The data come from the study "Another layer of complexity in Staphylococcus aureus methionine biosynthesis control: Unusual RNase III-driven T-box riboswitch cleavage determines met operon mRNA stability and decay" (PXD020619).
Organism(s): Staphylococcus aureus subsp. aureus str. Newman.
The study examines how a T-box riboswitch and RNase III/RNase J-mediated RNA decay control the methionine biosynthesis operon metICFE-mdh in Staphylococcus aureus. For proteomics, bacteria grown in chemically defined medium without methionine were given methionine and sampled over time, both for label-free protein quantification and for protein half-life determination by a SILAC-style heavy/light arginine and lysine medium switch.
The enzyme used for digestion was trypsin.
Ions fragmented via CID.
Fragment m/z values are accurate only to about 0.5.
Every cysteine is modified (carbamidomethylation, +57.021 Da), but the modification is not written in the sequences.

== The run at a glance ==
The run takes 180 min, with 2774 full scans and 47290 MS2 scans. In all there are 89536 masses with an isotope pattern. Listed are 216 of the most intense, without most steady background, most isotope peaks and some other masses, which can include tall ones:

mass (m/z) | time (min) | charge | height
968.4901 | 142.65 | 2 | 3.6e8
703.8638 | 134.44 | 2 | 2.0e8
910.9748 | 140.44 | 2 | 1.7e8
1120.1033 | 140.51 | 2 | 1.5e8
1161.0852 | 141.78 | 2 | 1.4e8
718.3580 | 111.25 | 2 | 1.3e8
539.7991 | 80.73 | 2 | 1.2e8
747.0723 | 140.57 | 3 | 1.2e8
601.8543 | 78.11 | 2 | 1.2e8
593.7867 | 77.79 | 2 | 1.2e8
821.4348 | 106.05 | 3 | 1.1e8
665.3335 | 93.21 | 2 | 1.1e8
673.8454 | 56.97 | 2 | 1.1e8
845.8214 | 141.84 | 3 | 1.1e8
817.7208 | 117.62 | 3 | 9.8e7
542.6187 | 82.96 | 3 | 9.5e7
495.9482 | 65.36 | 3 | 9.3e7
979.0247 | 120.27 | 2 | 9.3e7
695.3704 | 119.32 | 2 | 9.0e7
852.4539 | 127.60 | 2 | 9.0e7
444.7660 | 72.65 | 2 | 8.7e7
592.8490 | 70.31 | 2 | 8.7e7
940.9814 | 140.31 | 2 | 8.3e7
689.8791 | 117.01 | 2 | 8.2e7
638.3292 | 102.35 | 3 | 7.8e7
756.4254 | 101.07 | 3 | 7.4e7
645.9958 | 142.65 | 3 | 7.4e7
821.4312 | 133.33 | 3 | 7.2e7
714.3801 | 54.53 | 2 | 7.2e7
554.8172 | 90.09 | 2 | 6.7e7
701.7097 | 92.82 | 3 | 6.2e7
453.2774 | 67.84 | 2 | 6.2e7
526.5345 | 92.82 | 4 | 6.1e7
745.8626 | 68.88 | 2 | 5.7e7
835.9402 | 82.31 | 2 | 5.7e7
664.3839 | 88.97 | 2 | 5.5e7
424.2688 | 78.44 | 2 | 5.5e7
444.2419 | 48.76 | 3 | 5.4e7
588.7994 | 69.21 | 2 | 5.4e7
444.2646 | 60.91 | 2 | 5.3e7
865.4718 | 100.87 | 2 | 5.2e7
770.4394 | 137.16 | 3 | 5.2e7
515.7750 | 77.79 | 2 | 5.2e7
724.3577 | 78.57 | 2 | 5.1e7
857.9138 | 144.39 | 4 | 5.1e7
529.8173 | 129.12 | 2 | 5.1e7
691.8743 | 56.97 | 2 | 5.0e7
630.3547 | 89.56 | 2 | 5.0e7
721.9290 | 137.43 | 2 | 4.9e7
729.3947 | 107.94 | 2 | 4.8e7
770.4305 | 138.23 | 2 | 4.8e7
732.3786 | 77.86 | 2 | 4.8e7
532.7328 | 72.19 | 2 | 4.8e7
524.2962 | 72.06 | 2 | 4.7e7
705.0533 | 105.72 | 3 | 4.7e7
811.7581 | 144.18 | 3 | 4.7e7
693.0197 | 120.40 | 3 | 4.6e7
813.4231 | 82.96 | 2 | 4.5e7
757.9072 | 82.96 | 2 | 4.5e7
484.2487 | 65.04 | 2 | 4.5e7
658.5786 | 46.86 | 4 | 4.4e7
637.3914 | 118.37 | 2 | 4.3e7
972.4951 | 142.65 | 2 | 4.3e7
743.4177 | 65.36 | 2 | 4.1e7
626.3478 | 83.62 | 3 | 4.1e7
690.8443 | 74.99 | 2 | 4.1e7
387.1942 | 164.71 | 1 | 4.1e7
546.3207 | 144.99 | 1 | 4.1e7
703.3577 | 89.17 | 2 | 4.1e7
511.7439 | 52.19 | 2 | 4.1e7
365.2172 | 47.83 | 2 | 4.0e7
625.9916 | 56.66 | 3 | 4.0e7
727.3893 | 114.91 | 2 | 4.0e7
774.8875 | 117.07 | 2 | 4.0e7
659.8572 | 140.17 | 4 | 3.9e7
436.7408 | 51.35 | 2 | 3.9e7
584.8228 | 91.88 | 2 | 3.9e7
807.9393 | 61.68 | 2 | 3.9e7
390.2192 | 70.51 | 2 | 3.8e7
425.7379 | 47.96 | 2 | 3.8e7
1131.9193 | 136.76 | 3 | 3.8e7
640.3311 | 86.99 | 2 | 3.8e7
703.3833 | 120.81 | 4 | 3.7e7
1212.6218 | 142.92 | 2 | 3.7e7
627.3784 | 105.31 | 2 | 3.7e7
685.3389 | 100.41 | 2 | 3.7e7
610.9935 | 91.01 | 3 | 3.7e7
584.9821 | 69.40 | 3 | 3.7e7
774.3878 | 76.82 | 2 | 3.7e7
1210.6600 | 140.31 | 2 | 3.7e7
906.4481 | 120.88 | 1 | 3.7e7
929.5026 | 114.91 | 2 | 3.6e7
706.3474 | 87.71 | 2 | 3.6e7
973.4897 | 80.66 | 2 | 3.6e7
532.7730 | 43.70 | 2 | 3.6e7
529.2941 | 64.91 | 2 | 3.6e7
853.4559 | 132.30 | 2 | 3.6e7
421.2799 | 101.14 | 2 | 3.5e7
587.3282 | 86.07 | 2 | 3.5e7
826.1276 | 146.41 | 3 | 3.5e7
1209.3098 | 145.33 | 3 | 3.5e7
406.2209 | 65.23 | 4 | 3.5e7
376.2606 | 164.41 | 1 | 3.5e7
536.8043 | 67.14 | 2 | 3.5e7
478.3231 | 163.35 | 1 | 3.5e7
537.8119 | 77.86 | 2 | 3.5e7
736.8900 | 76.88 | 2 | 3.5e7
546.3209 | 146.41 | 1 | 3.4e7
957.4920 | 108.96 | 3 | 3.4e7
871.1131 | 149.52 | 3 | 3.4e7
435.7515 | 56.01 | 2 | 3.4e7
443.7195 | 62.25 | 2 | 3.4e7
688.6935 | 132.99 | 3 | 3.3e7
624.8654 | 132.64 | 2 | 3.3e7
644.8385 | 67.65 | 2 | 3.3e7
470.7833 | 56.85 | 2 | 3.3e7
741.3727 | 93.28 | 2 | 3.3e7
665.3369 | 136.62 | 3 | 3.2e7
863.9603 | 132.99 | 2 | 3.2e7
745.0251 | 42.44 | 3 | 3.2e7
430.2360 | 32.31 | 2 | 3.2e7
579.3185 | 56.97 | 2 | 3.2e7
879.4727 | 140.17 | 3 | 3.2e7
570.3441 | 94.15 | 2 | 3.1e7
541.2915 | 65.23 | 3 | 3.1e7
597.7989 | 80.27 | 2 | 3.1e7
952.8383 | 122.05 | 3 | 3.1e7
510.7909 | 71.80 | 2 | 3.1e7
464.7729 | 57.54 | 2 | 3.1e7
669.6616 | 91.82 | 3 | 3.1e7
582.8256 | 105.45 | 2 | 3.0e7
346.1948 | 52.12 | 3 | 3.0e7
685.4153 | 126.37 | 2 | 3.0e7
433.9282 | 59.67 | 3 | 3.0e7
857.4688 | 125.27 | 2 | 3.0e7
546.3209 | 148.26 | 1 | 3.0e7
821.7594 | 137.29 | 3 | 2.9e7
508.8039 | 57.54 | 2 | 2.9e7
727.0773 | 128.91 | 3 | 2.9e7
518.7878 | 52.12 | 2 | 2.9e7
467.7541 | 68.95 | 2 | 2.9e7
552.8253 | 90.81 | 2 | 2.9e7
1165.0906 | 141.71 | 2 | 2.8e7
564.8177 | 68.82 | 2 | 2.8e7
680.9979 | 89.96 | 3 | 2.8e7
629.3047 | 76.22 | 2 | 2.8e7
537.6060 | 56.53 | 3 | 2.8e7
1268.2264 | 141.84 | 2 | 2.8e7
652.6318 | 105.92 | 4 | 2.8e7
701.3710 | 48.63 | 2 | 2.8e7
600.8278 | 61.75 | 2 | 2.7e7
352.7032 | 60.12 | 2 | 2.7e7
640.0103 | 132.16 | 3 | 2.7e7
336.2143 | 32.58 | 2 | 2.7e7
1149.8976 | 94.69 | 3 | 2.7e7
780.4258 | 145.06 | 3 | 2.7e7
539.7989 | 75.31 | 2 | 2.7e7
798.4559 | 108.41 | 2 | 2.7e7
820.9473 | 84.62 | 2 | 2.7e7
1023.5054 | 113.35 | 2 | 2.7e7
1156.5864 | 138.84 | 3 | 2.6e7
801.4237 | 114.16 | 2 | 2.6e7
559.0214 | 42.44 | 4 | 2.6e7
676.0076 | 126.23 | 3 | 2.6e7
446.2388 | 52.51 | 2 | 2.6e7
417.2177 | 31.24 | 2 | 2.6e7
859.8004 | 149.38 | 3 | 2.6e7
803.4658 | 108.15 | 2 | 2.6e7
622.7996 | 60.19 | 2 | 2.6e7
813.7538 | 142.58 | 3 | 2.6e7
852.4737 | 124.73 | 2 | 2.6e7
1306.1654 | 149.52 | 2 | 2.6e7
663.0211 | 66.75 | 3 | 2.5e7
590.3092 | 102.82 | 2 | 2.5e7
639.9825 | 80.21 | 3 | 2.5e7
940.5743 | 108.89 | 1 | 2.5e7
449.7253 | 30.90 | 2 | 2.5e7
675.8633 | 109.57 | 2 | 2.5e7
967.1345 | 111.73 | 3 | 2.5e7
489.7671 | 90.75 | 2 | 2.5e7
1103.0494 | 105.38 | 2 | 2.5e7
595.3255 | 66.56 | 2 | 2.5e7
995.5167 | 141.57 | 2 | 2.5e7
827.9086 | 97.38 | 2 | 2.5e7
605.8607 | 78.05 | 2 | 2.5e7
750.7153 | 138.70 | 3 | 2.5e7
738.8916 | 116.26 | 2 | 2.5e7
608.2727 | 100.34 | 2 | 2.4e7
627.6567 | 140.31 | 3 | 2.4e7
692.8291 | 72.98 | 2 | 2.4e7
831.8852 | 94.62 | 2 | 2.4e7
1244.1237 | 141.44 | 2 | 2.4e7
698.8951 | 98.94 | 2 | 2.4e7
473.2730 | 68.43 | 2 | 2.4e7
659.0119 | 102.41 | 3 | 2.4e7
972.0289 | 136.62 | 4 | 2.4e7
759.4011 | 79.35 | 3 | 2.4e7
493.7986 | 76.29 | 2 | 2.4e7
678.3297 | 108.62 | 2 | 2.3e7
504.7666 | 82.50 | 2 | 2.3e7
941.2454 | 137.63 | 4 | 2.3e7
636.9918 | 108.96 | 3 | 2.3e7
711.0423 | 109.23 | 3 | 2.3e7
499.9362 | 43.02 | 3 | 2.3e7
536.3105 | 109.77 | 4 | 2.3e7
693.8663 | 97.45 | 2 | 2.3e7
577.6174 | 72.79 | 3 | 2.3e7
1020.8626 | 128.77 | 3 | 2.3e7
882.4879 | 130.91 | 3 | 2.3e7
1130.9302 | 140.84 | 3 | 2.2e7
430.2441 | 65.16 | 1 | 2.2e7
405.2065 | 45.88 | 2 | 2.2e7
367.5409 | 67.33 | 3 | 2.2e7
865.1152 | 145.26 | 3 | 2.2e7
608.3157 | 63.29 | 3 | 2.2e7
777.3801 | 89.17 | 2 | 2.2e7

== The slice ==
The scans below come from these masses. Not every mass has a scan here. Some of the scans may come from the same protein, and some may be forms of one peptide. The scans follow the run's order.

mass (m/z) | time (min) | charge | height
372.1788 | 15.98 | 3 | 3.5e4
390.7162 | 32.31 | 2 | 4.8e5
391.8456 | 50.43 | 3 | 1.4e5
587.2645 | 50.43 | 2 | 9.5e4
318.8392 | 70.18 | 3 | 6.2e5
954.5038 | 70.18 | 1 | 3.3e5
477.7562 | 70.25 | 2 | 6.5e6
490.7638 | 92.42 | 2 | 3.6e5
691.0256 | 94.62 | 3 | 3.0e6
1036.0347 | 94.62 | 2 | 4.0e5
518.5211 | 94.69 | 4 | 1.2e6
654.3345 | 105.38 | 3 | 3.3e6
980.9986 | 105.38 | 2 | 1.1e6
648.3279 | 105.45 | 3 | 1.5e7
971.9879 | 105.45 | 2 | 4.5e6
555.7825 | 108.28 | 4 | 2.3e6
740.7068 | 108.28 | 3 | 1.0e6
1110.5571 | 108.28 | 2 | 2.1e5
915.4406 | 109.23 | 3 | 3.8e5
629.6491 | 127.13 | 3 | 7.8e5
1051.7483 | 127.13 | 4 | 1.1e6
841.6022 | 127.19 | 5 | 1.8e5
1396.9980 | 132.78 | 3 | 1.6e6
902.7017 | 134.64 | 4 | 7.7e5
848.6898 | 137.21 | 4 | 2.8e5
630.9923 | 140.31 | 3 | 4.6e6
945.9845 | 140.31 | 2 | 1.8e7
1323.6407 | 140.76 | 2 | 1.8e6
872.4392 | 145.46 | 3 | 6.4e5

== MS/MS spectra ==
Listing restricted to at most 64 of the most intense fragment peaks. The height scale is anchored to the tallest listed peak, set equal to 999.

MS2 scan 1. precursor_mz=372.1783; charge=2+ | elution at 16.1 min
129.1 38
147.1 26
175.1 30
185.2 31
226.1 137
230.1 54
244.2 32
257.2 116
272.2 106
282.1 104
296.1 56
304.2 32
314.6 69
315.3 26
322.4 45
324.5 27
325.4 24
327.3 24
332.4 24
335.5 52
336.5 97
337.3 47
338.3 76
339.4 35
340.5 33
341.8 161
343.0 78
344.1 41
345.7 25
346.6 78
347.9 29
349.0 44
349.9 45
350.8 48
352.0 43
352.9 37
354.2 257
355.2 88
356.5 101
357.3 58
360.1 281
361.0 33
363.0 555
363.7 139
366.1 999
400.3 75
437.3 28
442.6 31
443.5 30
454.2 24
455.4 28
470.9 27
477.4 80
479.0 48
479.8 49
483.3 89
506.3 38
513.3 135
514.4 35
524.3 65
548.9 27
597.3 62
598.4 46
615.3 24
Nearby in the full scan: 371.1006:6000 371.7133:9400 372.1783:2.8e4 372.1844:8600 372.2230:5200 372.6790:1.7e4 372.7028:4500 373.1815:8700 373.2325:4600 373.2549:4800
Putative peptide: none found

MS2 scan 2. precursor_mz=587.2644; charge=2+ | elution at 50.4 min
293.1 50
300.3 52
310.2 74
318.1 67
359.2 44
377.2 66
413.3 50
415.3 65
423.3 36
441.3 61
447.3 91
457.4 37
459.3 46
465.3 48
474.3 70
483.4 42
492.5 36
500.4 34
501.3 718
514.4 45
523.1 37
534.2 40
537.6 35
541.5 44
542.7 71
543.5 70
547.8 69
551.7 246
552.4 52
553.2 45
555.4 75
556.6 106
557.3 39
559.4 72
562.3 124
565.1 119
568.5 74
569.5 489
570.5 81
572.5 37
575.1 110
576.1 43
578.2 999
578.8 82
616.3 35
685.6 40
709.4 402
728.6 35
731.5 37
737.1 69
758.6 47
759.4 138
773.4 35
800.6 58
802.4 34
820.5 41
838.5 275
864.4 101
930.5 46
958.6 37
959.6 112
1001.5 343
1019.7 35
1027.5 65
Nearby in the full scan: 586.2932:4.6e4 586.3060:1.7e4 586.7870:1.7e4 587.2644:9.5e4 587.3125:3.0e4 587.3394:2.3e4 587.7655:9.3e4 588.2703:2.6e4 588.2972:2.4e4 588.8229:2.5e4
Putative peptide: ATYEFDHYK
Match probability: 0.99
Alternatives: none
Fragment ions: {"310.2": "y2", "447.3": "y3", "465.3": "b4", "501.3": "y7²⁺", "551.7": "y8²⁺", "562.3": "y4", "578.2": "precursor-H2O²⁺", "709.4": "y5", "820.5": "y6-H2O", "838.5": "y6", "864.4": "b7", "1001.5": "y7", "1027.5": "b8"}

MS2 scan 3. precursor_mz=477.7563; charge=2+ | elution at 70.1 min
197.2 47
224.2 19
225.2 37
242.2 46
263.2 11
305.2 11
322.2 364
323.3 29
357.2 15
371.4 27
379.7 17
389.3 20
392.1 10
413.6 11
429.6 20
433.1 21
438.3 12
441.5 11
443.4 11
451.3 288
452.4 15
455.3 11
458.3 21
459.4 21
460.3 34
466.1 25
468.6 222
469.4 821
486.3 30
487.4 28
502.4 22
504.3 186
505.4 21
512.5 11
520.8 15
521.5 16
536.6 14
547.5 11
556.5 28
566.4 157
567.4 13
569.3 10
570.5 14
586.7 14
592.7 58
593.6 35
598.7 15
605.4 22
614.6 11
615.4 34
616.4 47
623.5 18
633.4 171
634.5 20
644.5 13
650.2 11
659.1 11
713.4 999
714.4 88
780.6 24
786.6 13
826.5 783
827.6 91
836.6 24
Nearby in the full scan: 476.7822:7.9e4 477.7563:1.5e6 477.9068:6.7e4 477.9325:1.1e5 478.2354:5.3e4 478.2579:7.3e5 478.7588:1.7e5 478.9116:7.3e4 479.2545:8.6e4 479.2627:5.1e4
Putative peptide: KLFDEFR
Match probability: 0.99
Alternatives: none
Fragment ions: {"225.2": "b2-NH3", "242.2": "b2", "322.2": "y2", "371.4": "b3-H2O", "389.3": "b3", "451.3": "y3", "452.4": "y3 M+1", "468.6": "precursor-H2O²⁺", "486.3": "b4-H2O", "504.3": "b4", "505.4": "b4 M+1", "566.4": "y4", "567.4": "y4 M+1", "605.4": "a5", "615.4": "b5-H2O", "616.4": "b5-NH3", "633.4": "b5", "634.5": "b5 M+1", "713.4": "y5", "714.4": "y5 M+1", "826.5": "y6", "827.6": "y6 M+1"}

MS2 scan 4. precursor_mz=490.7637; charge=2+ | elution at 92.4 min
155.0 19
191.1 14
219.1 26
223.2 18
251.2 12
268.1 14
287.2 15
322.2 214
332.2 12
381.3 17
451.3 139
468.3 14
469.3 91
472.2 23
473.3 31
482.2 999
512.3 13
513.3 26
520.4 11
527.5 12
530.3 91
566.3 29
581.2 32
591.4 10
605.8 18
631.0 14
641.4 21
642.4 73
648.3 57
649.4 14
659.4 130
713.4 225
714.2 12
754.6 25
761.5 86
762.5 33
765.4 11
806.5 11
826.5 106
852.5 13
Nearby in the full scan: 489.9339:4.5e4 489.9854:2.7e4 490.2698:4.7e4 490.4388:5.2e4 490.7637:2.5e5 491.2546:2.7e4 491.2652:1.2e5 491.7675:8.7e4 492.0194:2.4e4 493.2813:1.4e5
Compared with scan 3, this peptide measures about 26.01 Da heavier. Recurring here: scan 3's y2, y3, y4, y5 and y6. Moved by the same mass: that scan's b4 to 530.3, b5 to 659.4.
Putative peptide: (+26.02)-KLFDEFR
Match probability: 0.85
Alternatives: none
Fragment ions: {"322.2": "y2", "451.3": "y3", "482.2": "precursor-H2O²⁺", "513.3": "b4-NH3", "530.3": "b4", "566.3": "y4", "641.4": "b5-H2O", "642.4": "b5-NH3", "659.4": "b5", "713.4": "y5", "714.2": "y5 M+1", "826.5": "y6"}

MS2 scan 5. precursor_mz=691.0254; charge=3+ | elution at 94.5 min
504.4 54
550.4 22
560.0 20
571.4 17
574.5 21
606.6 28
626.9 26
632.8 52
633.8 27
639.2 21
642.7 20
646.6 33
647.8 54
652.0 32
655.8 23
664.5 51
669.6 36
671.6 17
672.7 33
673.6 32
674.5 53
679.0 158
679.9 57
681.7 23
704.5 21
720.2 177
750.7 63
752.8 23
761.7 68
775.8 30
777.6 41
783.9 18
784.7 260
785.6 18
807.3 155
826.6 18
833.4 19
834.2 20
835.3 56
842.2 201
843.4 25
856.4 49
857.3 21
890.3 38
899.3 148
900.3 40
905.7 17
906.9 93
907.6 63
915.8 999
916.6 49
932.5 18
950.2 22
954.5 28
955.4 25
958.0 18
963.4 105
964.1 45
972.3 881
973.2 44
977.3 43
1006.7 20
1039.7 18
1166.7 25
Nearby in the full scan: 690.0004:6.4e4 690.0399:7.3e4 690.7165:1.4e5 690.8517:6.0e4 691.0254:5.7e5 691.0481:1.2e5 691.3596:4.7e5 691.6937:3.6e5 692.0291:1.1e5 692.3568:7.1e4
Putative peptide: KLFDEFRETQINFQQK
Match probability: 0.99
Alternatives: none
Fragment ions: {"504.4": "b4", "550.4": "y4", "664.5": "y5", "704.5": "b11²⁺", "720.2": "y11²⁺", "777.6": "y6", "784.7": "y12²⁺", "842.2": "y13²⁺", "899.3": "b14²⁺", "906.9": "y14-H2O²⁺ or y14-NH3²⁺", "915.8": "y14²⁺", "963.4": "b15²⁺ or y15-H2O²⁺", "972.3": "y15²⁺", "1006.7": "y8", "1166.7": "b9"}

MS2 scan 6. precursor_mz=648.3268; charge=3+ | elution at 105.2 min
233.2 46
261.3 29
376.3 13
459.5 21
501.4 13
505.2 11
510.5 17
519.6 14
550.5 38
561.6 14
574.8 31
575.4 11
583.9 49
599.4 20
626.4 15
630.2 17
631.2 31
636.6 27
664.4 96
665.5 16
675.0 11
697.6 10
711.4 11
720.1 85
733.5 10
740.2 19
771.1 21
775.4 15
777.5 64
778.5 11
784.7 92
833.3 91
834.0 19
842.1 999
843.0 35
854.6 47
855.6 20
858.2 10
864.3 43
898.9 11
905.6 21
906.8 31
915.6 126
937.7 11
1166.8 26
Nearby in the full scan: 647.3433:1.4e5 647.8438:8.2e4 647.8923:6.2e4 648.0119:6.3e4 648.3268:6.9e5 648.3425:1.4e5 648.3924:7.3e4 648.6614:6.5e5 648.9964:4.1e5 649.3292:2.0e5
Against scan 5, the neutral mass is about 128.10 Da lighter. The peaks in common include scan 5's y4, y5, y6, y11²⁺, y12²⁺, y13²⁺ and y14²⁺.
Putative peptide: LFDEFRETQINFQQK
Match probability: 0.99
Alternatives: none
Fragment ions: {"233.2": "a2", "261.3": "b2", "550.5": "y4", "583.9": "b9²⁺", "664.4": "y5", "665.5": "y5 M+1", "720.1": "y11²⁺", "771.1": "b12²⁺", "777.5": "y6", "778.5": "y6 M+1", "784.7": "y12²⁺", "833.3": "y13-H2O²⁺", "842.1": "y13²⁺", "905.6": "y7", "915.6": "y14²⁺", "1166.8": "b9"}

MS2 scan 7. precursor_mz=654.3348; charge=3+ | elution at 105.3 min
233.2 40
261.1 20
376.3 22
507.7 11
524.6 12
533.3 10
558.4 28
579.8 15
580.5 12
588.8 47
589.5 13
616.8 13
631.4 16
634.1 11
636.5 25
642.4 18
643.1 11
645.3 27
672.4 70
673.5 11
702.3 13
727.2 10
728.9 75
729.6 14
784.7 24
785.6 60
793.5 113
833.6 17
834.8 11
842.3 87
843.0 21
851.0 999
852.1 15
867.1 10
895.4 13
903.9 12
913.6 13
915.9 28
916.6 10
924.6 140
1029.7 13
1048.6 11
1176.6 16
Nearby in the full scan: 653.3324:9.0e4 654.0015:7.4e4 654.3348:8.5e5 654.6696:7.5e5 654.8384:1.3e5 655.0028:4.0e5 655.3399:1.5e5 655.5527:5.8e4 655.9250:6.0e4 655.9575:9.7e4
Against scan 6, the neutral mass is about 18.02 Da heavier. Shifted by that mass, divided by the ion's charge: scan 6's y11²⁺ to 728.9, y12²⁺ to 793.5, y13²⁺ to 851.0, y14²⁺ to 924.6.
Putative peptide: LFDEFR(+10.01)ETQINFQQK(+8.01)
Match probability: 0.99
Alternatives: none
Fragment ions: {"233.2": "a2", "376.3": "b3", "558.4": "y4", "588.8": "b9²⁺", "636.5": "b10-H2O²⁺", "645.3": "b10²⁺", "672.4": "y5", "673.5": "y5 M+1", "728.9": "y11²⁺", "784.7": "y12-H2O²⁺", "785.6": "y6", "793.5": "y12²⁺", "842.3": "y13-H2O²⁺", "851.0": "y13²⁺", "913.6": "y7", "924.6": "y14²⁺", "1048.6": "b8", "1176.6": "b9"}

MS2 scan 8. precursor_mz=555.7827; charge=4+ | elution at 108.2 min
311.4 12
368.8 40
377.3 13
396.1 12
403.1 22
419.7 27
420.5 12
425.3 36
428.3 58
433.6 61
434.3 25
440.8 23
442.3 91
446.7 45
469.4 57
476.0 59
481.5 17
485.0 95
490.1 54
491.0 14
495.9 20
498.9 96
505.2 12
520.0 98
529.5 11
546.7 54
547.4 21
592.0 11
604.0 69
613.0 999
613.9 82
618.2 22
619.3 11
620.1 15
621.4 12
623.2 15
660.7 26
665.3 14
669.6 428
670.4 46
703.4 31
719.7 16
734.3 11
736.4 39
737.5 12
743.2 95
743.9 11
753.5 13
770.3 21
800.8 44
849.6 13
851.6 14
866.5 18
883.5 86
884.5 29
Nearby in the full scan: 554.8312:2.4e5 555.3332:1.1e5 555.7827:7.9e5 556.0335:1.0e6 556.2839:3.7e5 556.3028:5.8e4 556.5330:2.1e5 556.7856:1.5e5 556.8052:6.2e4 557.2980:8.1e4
Putative peptide: LNHQQDFIDATFTALKSDR
Match probability: 0.99
Alternatives: none
Fragment ions: {"368.8": "b6²⁺", "442.3": "b7²⁺", "469.4": "y8²⁺", "498.9": "b8²⁺", "520.0": "y9²⁺", "613.0": "y11²⁺", "669.6": "y12²⁺", "736.4": "b6", "737.5": "b6 M+1", "743.2": "y13²⁺", "883.5": "b7", "884.5": "b7 M+1"}

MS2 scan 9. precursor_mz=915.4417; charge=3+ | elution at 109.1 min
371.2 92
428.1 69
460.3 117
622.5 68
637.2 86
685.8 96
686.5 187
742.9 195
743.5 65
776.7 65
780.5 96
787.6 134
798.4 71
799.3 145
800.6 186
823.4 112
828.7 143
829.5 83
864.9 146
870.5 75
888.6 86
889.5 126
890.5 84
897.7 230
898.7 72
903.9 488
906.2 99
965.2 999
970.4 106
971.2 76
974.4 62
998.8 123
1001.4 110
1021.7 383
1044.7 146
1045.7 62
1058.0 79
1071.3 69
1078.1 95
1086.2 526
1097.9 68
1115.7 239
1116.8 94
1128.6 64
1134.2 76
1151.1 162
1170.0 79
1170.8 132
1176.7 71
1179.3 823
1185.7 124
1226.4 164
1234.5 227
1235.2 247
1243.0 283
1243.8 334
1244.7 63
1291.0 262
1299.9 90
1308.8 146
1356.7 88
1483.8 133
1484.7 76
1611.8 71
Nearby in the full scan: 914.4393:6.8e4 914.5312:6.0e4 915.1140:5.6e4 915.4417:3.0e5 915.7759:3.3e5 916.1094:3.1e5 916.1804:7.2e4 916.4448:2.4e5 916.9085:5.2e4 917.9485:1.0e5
Putative peptide: QMQGEEIAEEDLQKAQEQAQAIEK
Match probability: 0.99
Alternatives: none
Fragment ions: {"371.2": "b3-NH3 or y3-H2O", "428.1": "b4-NH3", "460.3": "y4", "622.5": "y11²⁺", "686.5": "y12²⁺", "787.6": "y7", "798.4": "b7-H2O", "799.3": "b7-NH3", "800.6": "y14²⁺", "864.9": "y15²⁺", "870.5": "b8-NH3", "906.2": "b16-H2O²⁺", "965.2": "y17²⁺", "1021.7": "y18²⁺", "1044.7": "y9", "1045.7": "y9 M+1", "1086.2": "y19²⁺", "1115.7": "y10", "1116.8": "y10 M+1", "1128.6": "b10-NH3", "1134.2": "b20-H2O²⁺", "1179.3": "y21²⁺", "1235.2": "b22²⁺", "1243.8": "y11", "1244.7": "y11 M+1", "1291.0": "b23-H2O²⁺", "1299.9": "b23²⁺ or y23-H2O²⁺", "1308.8": "y23²⁺", "1483.8": "b13-H2O", "1611.8": "b14-H2O"}

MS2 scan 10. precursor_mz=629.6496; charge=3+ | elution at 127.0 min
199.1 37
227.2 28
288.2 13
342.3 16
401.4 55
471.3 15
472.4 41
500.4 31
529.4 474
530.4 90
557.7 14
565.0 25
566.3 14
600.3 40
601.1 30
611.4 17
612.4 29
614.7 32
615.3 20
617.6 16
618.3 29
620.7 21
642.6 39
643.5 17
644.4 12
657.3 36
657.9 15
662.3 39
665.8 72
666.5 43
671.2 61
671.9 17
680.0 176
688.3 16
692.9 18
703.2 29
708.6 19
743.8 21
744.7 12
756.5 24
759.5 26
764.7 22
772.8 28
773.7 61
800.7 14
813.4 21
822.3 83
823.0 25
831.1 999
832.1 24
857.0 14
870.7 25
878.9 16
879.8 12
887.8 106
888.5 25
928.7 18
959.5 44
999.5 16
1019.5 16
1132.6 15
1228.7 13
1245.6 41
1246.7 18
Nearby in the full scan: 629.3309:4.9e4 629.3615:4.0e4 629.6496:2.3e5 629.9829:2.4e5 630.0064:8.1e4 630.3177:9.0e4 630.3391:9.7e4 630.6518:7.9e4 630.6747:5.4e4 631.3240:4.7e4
Putative peptide: ENVVSENDNIIQNRSR
Match probability: 0.99
Alternatives: none
Fragment ions: {"227.2": "b2-NH3", "401.4": "y3-NH3", "529.4": "b5", "530.4": "b5 M+1", "614.7": "b11²⁺", "642.6": "y5-H2O", "643.5": "y5-H2O M+1", "671.2": "y11-H2O²⁺", "680.0": "y11²⁺", "773.7": "y6", "822.3": "y14²⁺", "887.8": "b8"}

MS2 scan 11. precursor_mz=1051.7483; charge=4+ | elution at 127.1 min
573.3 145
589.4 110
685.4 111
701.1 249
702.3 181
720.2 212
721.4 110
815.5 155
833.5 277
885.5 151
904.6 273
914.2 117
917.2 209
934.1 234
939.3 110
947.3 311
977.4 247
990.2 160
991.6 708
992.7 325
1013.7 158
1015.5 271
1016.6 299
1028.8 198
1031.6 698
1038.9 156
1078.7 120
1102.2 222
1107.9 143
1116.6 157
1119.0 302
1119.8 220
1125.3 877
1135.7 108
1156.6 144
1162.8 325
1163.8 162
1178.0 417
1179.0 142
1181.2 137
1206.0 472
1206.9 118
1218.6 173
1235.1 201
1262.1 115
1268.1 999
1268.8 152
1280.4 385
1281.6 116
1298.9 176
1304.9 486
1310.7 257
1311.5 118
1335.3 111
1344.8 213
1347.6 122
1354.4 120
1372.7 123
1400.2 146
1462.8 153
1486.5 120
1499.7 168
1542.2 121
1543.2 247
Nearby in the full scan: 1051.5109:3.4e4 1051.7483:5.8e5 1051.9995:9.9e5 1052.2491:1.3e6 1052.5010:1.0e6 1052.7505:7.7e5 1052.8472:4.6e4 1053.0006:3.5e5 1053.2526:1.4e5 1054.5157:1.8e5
Putative peptide: QM(+15.99)QGEEIAEEDLQKAQEQAQAIEKDENISALMNAEQK
Match probability: 0.90
Alternatives: none
Fragment ions: {"573.3": "b5-NH3", "589.4": "y5", "720.2": "y6", "721.4": "y6 M+1", "815.5": "y7-H2O or b7-NH3", "833.5": "y7", "885.5": "b8-H2O", "904.6": "y8", "917.2": "y16²⁺", "991.6": "y9", "992.7": "y9 M+1", "1015.5": "b9-NH3 or y27³⁺", "1016.6": "y18²⁺", "1125.3": "y30³⁺", "1206.0": "y32³⁺ or b32³⁺", "1218.6": "y11", "1268.1": "y34³⁺ or b34³⁺", "1280.4": "y23²⁺", "1298.9": "b23-H2O²⁺", "1310.7": "y35³⁺ or b35³⁺", "1347.6": "y12", "1462.8": "y13", "1499.7": "b13-H2O"}

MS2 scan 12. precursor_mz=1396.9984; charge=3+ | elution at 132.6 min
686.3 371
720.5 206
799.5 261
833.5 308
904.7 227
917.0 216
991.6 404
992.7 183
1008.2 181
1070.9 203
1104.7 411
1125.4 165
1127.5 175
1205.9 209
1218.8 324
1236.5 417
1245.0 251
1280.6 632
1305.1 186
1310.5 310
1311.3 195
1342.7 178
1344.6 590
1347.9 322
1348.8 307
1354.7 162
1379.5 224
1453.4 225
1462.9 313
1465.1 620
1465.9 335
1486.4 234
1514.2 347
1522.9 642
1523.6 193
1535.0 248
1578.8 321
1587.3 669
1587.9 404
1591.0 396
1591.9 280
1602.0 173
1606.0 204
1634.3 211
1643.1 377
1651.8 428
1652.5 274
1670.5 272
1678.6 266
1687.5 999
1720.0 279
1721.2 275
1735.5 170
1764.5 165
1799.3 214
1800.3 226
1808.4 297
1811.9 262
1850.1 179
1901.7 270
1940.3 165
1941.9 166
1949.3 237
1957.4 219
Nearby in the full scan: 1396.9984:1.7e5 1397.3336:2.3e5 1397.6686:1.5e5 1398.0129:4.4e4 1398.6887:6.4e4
Putative peptide: QMQGEEIAEEDLQKAQ(+0.98)EQAQAIEKDENISALMNAEQK
Match probability: 0.25
Alternatives: QMQGEEIAEEDLQKAQEQAQ(+0.98)AIEKDENISALMNAEQK, probability 0.25; QMQGEEIAEEDLQKAQEQ(+0.98)AQAIEKDENISALMNAEQK, probability 0.20; QMQGEEIAEEDLQKAQEQAQAIEKDEN(+0.98)ISALMNAEQK, probability 0.05
Same sequence; the site is what is uncertain.
Fragment ions (best match): {"720.5": "y6", "799.5": "b7-NH3", "833.5": "y7", "904.7": "y8", "917.0": "y16²⁺", "991.6": "y9", "992.7": "y9 M+1", "1070.9": "b19-H2O²⁺", "1104.7": "y10", "1125.4": "y30³⁺", "1127.5": "b10-H2O", "1218.8": "y11", "1280.6": "y23²⁺", "1344.6": "y24²⁺", "1347.9": "y12", "1348.8": "y12 M+1", "1354.7": "y36³⁺", "1462.9": "y13", "1465.1": "y26²⁺", "1486.4": "b26²⁺", "1522.9": "y27²⁺", "1587.3": "y28²⁺", "1591.0": "y14", "1591.9": "y14 M+1", "1602.0": "a14", "1651.8": "y29²⁺", "1678.6": "y30-H2O²⁺ or b30²⁺", "1687.5": "y30²⁺", "1720.0": "y15", "1808.4": "y32²⁺", "1811.9": "b16-H2O", "1901.7": "y34²⁺", "1949.3": "b35-H2O²⁺"}

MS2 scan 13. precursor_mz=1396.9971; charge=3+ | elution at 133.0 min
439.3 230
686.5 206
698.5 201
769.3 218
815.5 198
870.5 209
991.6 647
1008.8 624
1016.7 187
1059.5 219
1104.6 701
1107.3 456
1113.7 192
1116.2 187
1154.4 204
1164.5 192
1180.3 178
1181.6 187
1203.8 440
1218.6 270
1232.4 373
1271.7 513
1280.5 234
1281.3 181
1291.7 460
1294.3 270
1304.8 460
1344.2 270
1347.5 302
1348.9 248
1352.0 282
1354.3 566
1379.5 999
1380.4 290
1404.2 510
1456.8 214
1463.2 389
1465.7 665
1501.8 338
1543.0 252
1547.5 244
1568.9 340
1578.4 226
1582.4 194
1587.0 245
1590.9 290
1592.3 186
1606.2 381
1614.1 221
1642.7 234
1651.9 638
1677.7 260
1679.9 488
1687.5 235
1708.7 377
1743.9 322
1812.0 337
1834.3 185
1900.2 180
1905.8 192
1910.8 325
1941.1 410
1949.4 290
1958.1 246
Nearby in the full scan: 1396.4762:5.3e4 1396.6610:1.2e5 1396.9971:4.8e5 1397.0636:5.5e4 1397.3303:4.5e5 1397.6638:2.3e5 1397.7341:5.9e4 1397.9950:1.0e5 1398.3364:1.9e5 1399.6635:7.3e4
Putative peptide: QMQGEEIAEEDLQKAQ(+0.98)EQAQAIEKDENISALMNAEQK
Match probability: 0.30
Alternatives: QMQGEEIAEEDLQ(+0.98)KAQEQAQAIEKDENISALMNAEQK, probability 0.25; QMQGEEIAEEDLQKAQEQAQAIEKDENISALMNAEQK selected as M+1, probability 0.20
Fragment ions (best match): {"686.5": "b6-NH3", "815.5": "b14²⁺ or y7-H2O", "870.5": "b8-NH3", "991.6": "y9", "1016.7": "y18²⁺", "1104.6": "y10", "1116.2": "y20²⁺", "1218.6": "y11", "1280.5": "y23²⁺", "1347.5": "y12", "1354.3": "y36³⁺", "1465.7": "y26²⁺", "1501.8": "b13", "1578.4": "y28-H2O²⁺", "1590.9": "y14", "1651.9": "y29²⁺", "1687.5": "y30²⁺", "1743.9": "y31²⁺", "1958.1": "b35²⁺"}

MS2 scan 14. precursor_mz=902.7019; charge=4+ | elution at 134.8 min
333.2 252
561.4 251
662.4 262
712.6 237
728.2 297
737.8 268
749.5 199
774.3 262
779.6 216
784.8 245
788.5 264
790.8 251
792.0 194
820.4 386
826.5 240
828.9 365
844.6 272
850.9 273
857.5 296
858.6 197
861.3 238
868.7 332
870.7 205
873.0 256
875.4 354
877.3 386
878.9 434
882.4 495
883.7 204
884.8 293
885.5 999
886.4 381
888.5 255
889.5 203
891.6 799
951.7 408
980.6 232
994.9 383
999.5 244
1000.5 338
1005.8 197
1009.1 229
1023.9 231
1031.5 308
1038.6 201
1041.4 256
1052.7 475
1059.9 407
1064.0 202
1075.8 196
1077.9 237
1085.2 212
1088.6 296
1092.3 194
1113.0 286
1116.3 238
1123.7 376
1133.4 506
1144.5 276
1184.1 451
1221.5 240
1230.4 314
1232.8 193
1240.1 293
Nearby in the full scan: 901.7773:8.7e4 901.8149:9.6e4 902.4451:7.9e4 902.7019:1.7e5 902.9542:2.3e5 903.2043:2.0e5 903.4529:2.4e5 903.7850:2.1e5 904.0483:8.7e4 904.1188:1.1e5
Putative peptide: none found

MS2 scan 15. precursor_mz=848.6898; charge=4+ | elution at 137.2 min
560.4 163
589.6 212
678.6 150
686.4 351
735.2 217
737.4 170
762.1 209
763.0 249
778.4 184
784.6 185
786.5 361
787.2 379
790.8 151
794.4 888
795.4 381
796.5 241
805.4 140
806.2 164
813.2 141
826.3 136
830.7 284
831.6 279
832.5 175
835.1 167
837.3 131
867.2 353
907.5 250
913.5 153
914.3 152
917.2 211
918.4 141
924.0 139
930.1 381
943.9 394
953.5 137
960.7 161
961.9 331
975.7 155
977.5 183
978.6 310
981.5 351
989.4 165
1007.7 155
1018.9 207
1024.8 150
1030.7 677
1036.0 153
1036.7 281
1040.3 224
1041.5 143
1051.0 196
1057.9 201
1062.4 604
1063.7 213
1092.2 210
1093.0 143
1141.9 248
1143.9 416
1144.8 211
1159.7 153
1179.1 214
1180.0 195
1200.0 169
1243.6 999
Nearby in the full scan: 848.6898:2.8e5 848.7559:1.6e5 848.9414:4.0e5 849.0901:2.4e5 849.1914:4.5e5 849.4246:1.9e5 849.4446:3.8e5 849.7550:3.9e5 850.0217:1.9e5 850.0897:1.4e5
Putative peptide: GFVFLDVGANADAKPEHLLQYAQLGDIYAQK
Match probability: 0.99
Alternatives: none
Fragment ions: {"737.4": "y6", "778.4": "b7", "786.5": "b22³⁺", "794.4": "y7", "795.4": "y7 M+1", "907.5": "y8", "943.9": "y26³⁺", "961.9": "b27³⁺", "981.5": "y27³⁺", "1062.4": "b20²⁺", "1143.9": "b21²⁺", "1179.1": "b22²⁺"}

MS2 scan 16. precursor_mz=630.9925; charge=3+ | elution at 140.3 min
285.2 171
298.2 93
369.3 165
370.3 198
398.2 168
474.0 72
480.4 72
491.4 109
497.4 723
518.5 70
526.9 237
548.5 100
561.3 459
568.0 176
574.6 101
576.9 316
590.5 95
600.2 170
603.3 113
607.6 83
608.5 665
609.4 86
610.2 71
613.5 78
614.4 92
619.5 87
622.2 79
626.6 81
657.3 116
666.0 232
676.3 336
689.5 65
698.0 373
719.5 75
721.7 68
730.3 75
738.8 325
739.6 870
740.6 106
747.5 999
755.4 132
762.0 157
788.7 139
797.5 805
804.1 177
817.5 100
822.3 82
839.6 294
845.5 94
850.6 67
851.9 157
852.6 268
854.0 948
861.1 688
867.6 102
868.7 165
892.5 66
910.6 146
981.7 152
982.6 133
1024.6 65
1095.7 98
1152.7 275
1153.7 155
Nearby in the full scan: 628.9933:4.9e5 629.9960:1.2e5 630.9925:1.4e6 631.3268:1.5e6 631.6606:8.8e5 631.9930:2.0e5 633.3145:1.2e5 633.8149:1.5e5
Putative peptide: AVNLYDYANQLEQALR(+10.01)
Match probability: 0.99
Alternatives: none
Fragment ions: {"285.2": "b3", "298.2": "y2", "369.3": "y3", "370.3": "y6²⁺ or a4", "398.2": "b4", "480.4": "y4-NH3", "491.4": "y8²⁺", "497.4": "y4", "526.9": "y9²⁺", "561.3": "b5", "568.0": "b10-H2O²⁺", "576.9": "b10²⁺", "608.5": "y10²⁺", "626.6": "y5", "666.0": "y11²⁺", "676.3": "b6", "698.0": "b12²⁺", "721.7": "y6-H2O", "739.6": "y6", "740.6": "y6 M+1", "747.5": "y12²⁺", "762.0": "b13²⁺", "797.5": "b14²⁺", "804.1": "y13²⁺", "839.6": "b7", "850.6": "y7-NH3", "854.0": "b15²⁺", "861.1": "y14²⁺", "867.6": "y7", "892.5": "b8-H2O", "910.6": "y15²⁺ or b8", "981.7": "y8", "1024.6": "b9", "1152.7": "b10", "1153.7": "b10 M+1"}

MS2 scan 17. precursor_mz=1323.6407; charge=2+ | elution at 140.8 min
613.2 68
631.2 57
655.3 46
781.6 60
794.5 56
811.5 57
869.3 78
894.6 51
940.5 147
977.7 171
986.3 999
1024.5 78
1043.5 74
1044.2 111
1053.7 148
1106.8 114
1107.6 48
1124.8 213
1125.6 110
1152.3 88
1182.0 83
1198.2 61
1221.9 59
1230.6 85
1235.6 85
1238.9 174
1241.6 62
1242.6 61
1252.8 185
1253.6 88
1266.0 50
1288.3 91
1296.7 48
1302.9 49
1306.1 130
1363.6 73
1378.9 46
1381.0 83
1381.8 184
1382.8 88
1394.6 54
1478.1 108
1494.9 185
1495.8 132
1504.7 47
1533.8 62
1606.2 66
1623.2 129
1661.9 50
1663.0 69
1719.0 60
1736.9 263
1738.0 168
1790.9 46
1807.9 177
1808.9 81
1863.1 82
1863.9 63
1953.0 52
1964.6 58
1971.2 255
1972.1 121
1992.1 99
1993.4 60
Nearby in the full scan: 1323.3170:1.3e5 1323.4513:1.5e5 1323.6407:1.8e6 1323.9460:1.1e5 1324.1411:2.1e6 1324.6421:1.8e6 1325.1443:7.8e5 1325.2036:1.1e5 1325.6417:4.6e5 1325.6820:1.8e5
Against scan 16, this peptide measures about 755.31 Da heavier. Shared peaks include that scan's b9. Moved by the same mass: that scan's y2 to 1053.7 (y8 here), y3 to 1124.8 (y9 here), y4 to 1252.8 (y10 here), y5 to 1381.8 (y11 here), y6 to 1494.9 (y12 here).
Putative peptide: AVNLYDYANQLEQALRESEEYK
Match probability: 0.99
Alternatives: none
Fragment ions: {"655.3": "y5", "811.5": "a7", "869.3": "y14²⁺", "940.5": "y7", "986.3": "y16²⁺", "1024.5": "b9", "1043.5": "y17²⁺", "1053.7": "y8", "1106.8": "y9-H2O", "1124.8": "y9", "1125.6": "y9 M+1", "1182.0": "y19²⁺", "1235.6": "y10-NH3", "1238.9": "y20²⁺", "1252.8": "y10", "1253.6": "y10 M+1", "1288.3": "y21²⁺", "1363.6": "y11-H2O", "1381.8": "y11", "1382.8": "y11 M+1", "1394.6": "b12", "1494.9": "y12", "1495.8": "y12 M+1", "1504.7": "b13-H2O", "1719.0": "y14-H2O", "1736.9": "y14", "1738.0": "y14 M+1", "1790.9": "y15-NH3", "1807.9": "y15", "1808.9": "y15 M+1", "1863.1": "b16", "1863.9": "b16 M+1", "1953.0": "y16-H2O", "1971.2": "y16", "1972.1": "y16 M+1", "1992.1": "b17"}

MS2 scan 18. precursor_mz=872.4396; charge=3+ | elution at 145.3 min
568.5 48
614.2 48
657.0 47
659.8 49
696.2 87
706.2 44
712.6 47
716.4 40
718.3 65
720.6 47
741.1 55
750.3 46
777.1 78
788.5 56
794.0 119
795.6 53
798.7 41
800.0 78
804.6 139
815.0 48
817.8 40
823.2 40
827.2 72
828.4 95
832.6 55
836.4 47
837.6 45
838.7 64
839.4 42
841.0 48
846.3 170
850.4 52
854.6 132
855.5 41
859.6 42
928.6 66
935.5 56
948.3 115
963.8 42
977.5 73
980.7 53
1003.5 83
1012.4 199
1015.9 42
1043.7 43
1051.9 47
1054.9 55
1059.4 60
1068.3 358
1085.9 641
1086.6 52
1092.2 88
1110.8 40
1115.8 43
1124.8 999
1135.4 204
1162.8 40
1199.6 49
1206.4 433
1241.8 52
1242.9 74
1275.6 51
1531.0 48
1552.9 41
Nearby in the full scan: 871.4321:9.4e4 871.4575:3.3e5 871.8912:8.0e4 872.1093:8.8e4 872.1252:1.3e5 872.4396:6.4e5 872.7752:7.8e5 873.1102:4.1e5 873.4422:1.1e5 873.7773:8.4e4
Putative peptide: unidentified

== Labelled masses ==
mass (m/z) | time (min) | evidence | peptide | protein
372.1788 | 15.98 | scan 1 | not assigned | -
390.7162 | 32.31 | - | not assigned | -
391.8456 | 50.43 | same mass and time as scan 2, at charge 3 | ATYEFDHYK | ampA
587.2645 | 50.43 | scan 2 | ATYEFDHYK | ampA
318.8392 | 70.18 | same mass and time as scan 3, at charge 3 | KLFDEFR | NWMN_1737
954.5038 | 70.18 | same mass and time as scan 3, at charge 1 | KLFDEFR | NWMN_1737
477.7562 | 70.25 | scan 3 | KLFDEFR | NWMN_1737
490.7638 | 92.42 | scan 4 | (+26.02)-KLFDEFR | NWMN_1737
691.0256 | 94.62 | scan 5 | KLFDEFRETQINFQQK | NWMN_1737
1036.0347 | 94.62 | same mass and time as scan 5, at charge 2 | KLFDEFRETQINFQQK | NWMN_1737
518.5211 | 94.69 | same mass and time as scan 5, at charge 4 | KLFDEFRETQINFQQK | NWMN_1737
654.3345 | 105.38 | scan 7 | LFDEFR(+10.01)ETQINFQQK(+8.01) | NWMN_1737
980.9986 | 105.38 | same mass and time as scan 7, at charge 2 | LFDEFR(+10.01)ETQINFQQK(+8.01) | NWMN_1737
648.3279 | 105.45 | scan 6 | LFDEFRETQINFQQK | NWMN_1737
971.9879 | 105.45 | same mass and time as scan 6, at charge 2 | LFDEFRETQINFQQK | NWMN_1737
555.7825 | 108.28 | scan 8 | LNHQQDFIDATFTALKSDR | Uncharacterized protein (A0A0H3K6N5)
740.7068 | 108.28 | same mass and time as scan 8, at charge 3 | LNHQQDFIDATFTALKSDR | Uncharacterized protein (A0A0H3K6N5)
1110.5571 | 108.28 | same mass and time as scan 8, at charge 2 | LNHQQDFIDATFTALKSDR | Uncharacterized protein (A0A0H3K6N5)
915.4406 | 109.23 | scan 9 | QMQGEEIAEEDLQKAQEQAQAIEK | NWMN_1737
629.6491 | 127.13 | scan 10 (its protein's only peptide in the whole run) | ENVVSENDNIIQNRSR | Restriction enzyme (A0A380DN23) (rests on one peptide)
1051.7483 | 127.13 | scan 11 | QM(+15.99)QGEEIAEEDLQKAQEQAQAIEKDENISALMNAEQK | NWMN_1737
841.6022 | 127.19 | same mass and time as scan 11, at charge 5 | QM(+15.99)QGEEIAEEDLQKAQEQAQAIEKDENISALMNAEQK | NWMN_1737
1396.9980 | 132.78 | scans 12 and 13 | QMQGEEIAEEDLQKAQ(+0.98)EQAQAIEKDENISALMNAEQK (only a guess) | NWMN_1737, if the peptide is right
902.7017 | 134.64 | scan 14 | not assigned | -
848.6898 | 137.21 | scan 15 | GFVFLDVGANADAKPEHLLQYAQLGDIYAQK | plsX
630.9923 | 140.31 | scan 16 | AVNLYDYANQLEQALR(+10.01) | NWMN_1737
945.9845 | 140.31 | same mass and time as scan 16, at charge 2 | AVNLYDYANQLEQALR(+10.01) | NWMN_1737
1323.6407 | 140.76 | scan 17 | AVNLYDYANQLEQALRESEEYK | NWMN_1737
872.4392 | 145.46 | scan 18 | not assigned | -

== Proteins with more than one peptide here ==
- Scans 3, 4, 5, 6, 7, 9, 11, 16 and 17: 7 peptides of UPF0342 protein NWMN_1737 (NWMN_1737, A6QI27). These scans cover residues 2-23 and 40-92 of its 114 residues. Scans 12 and 13 may belong here too.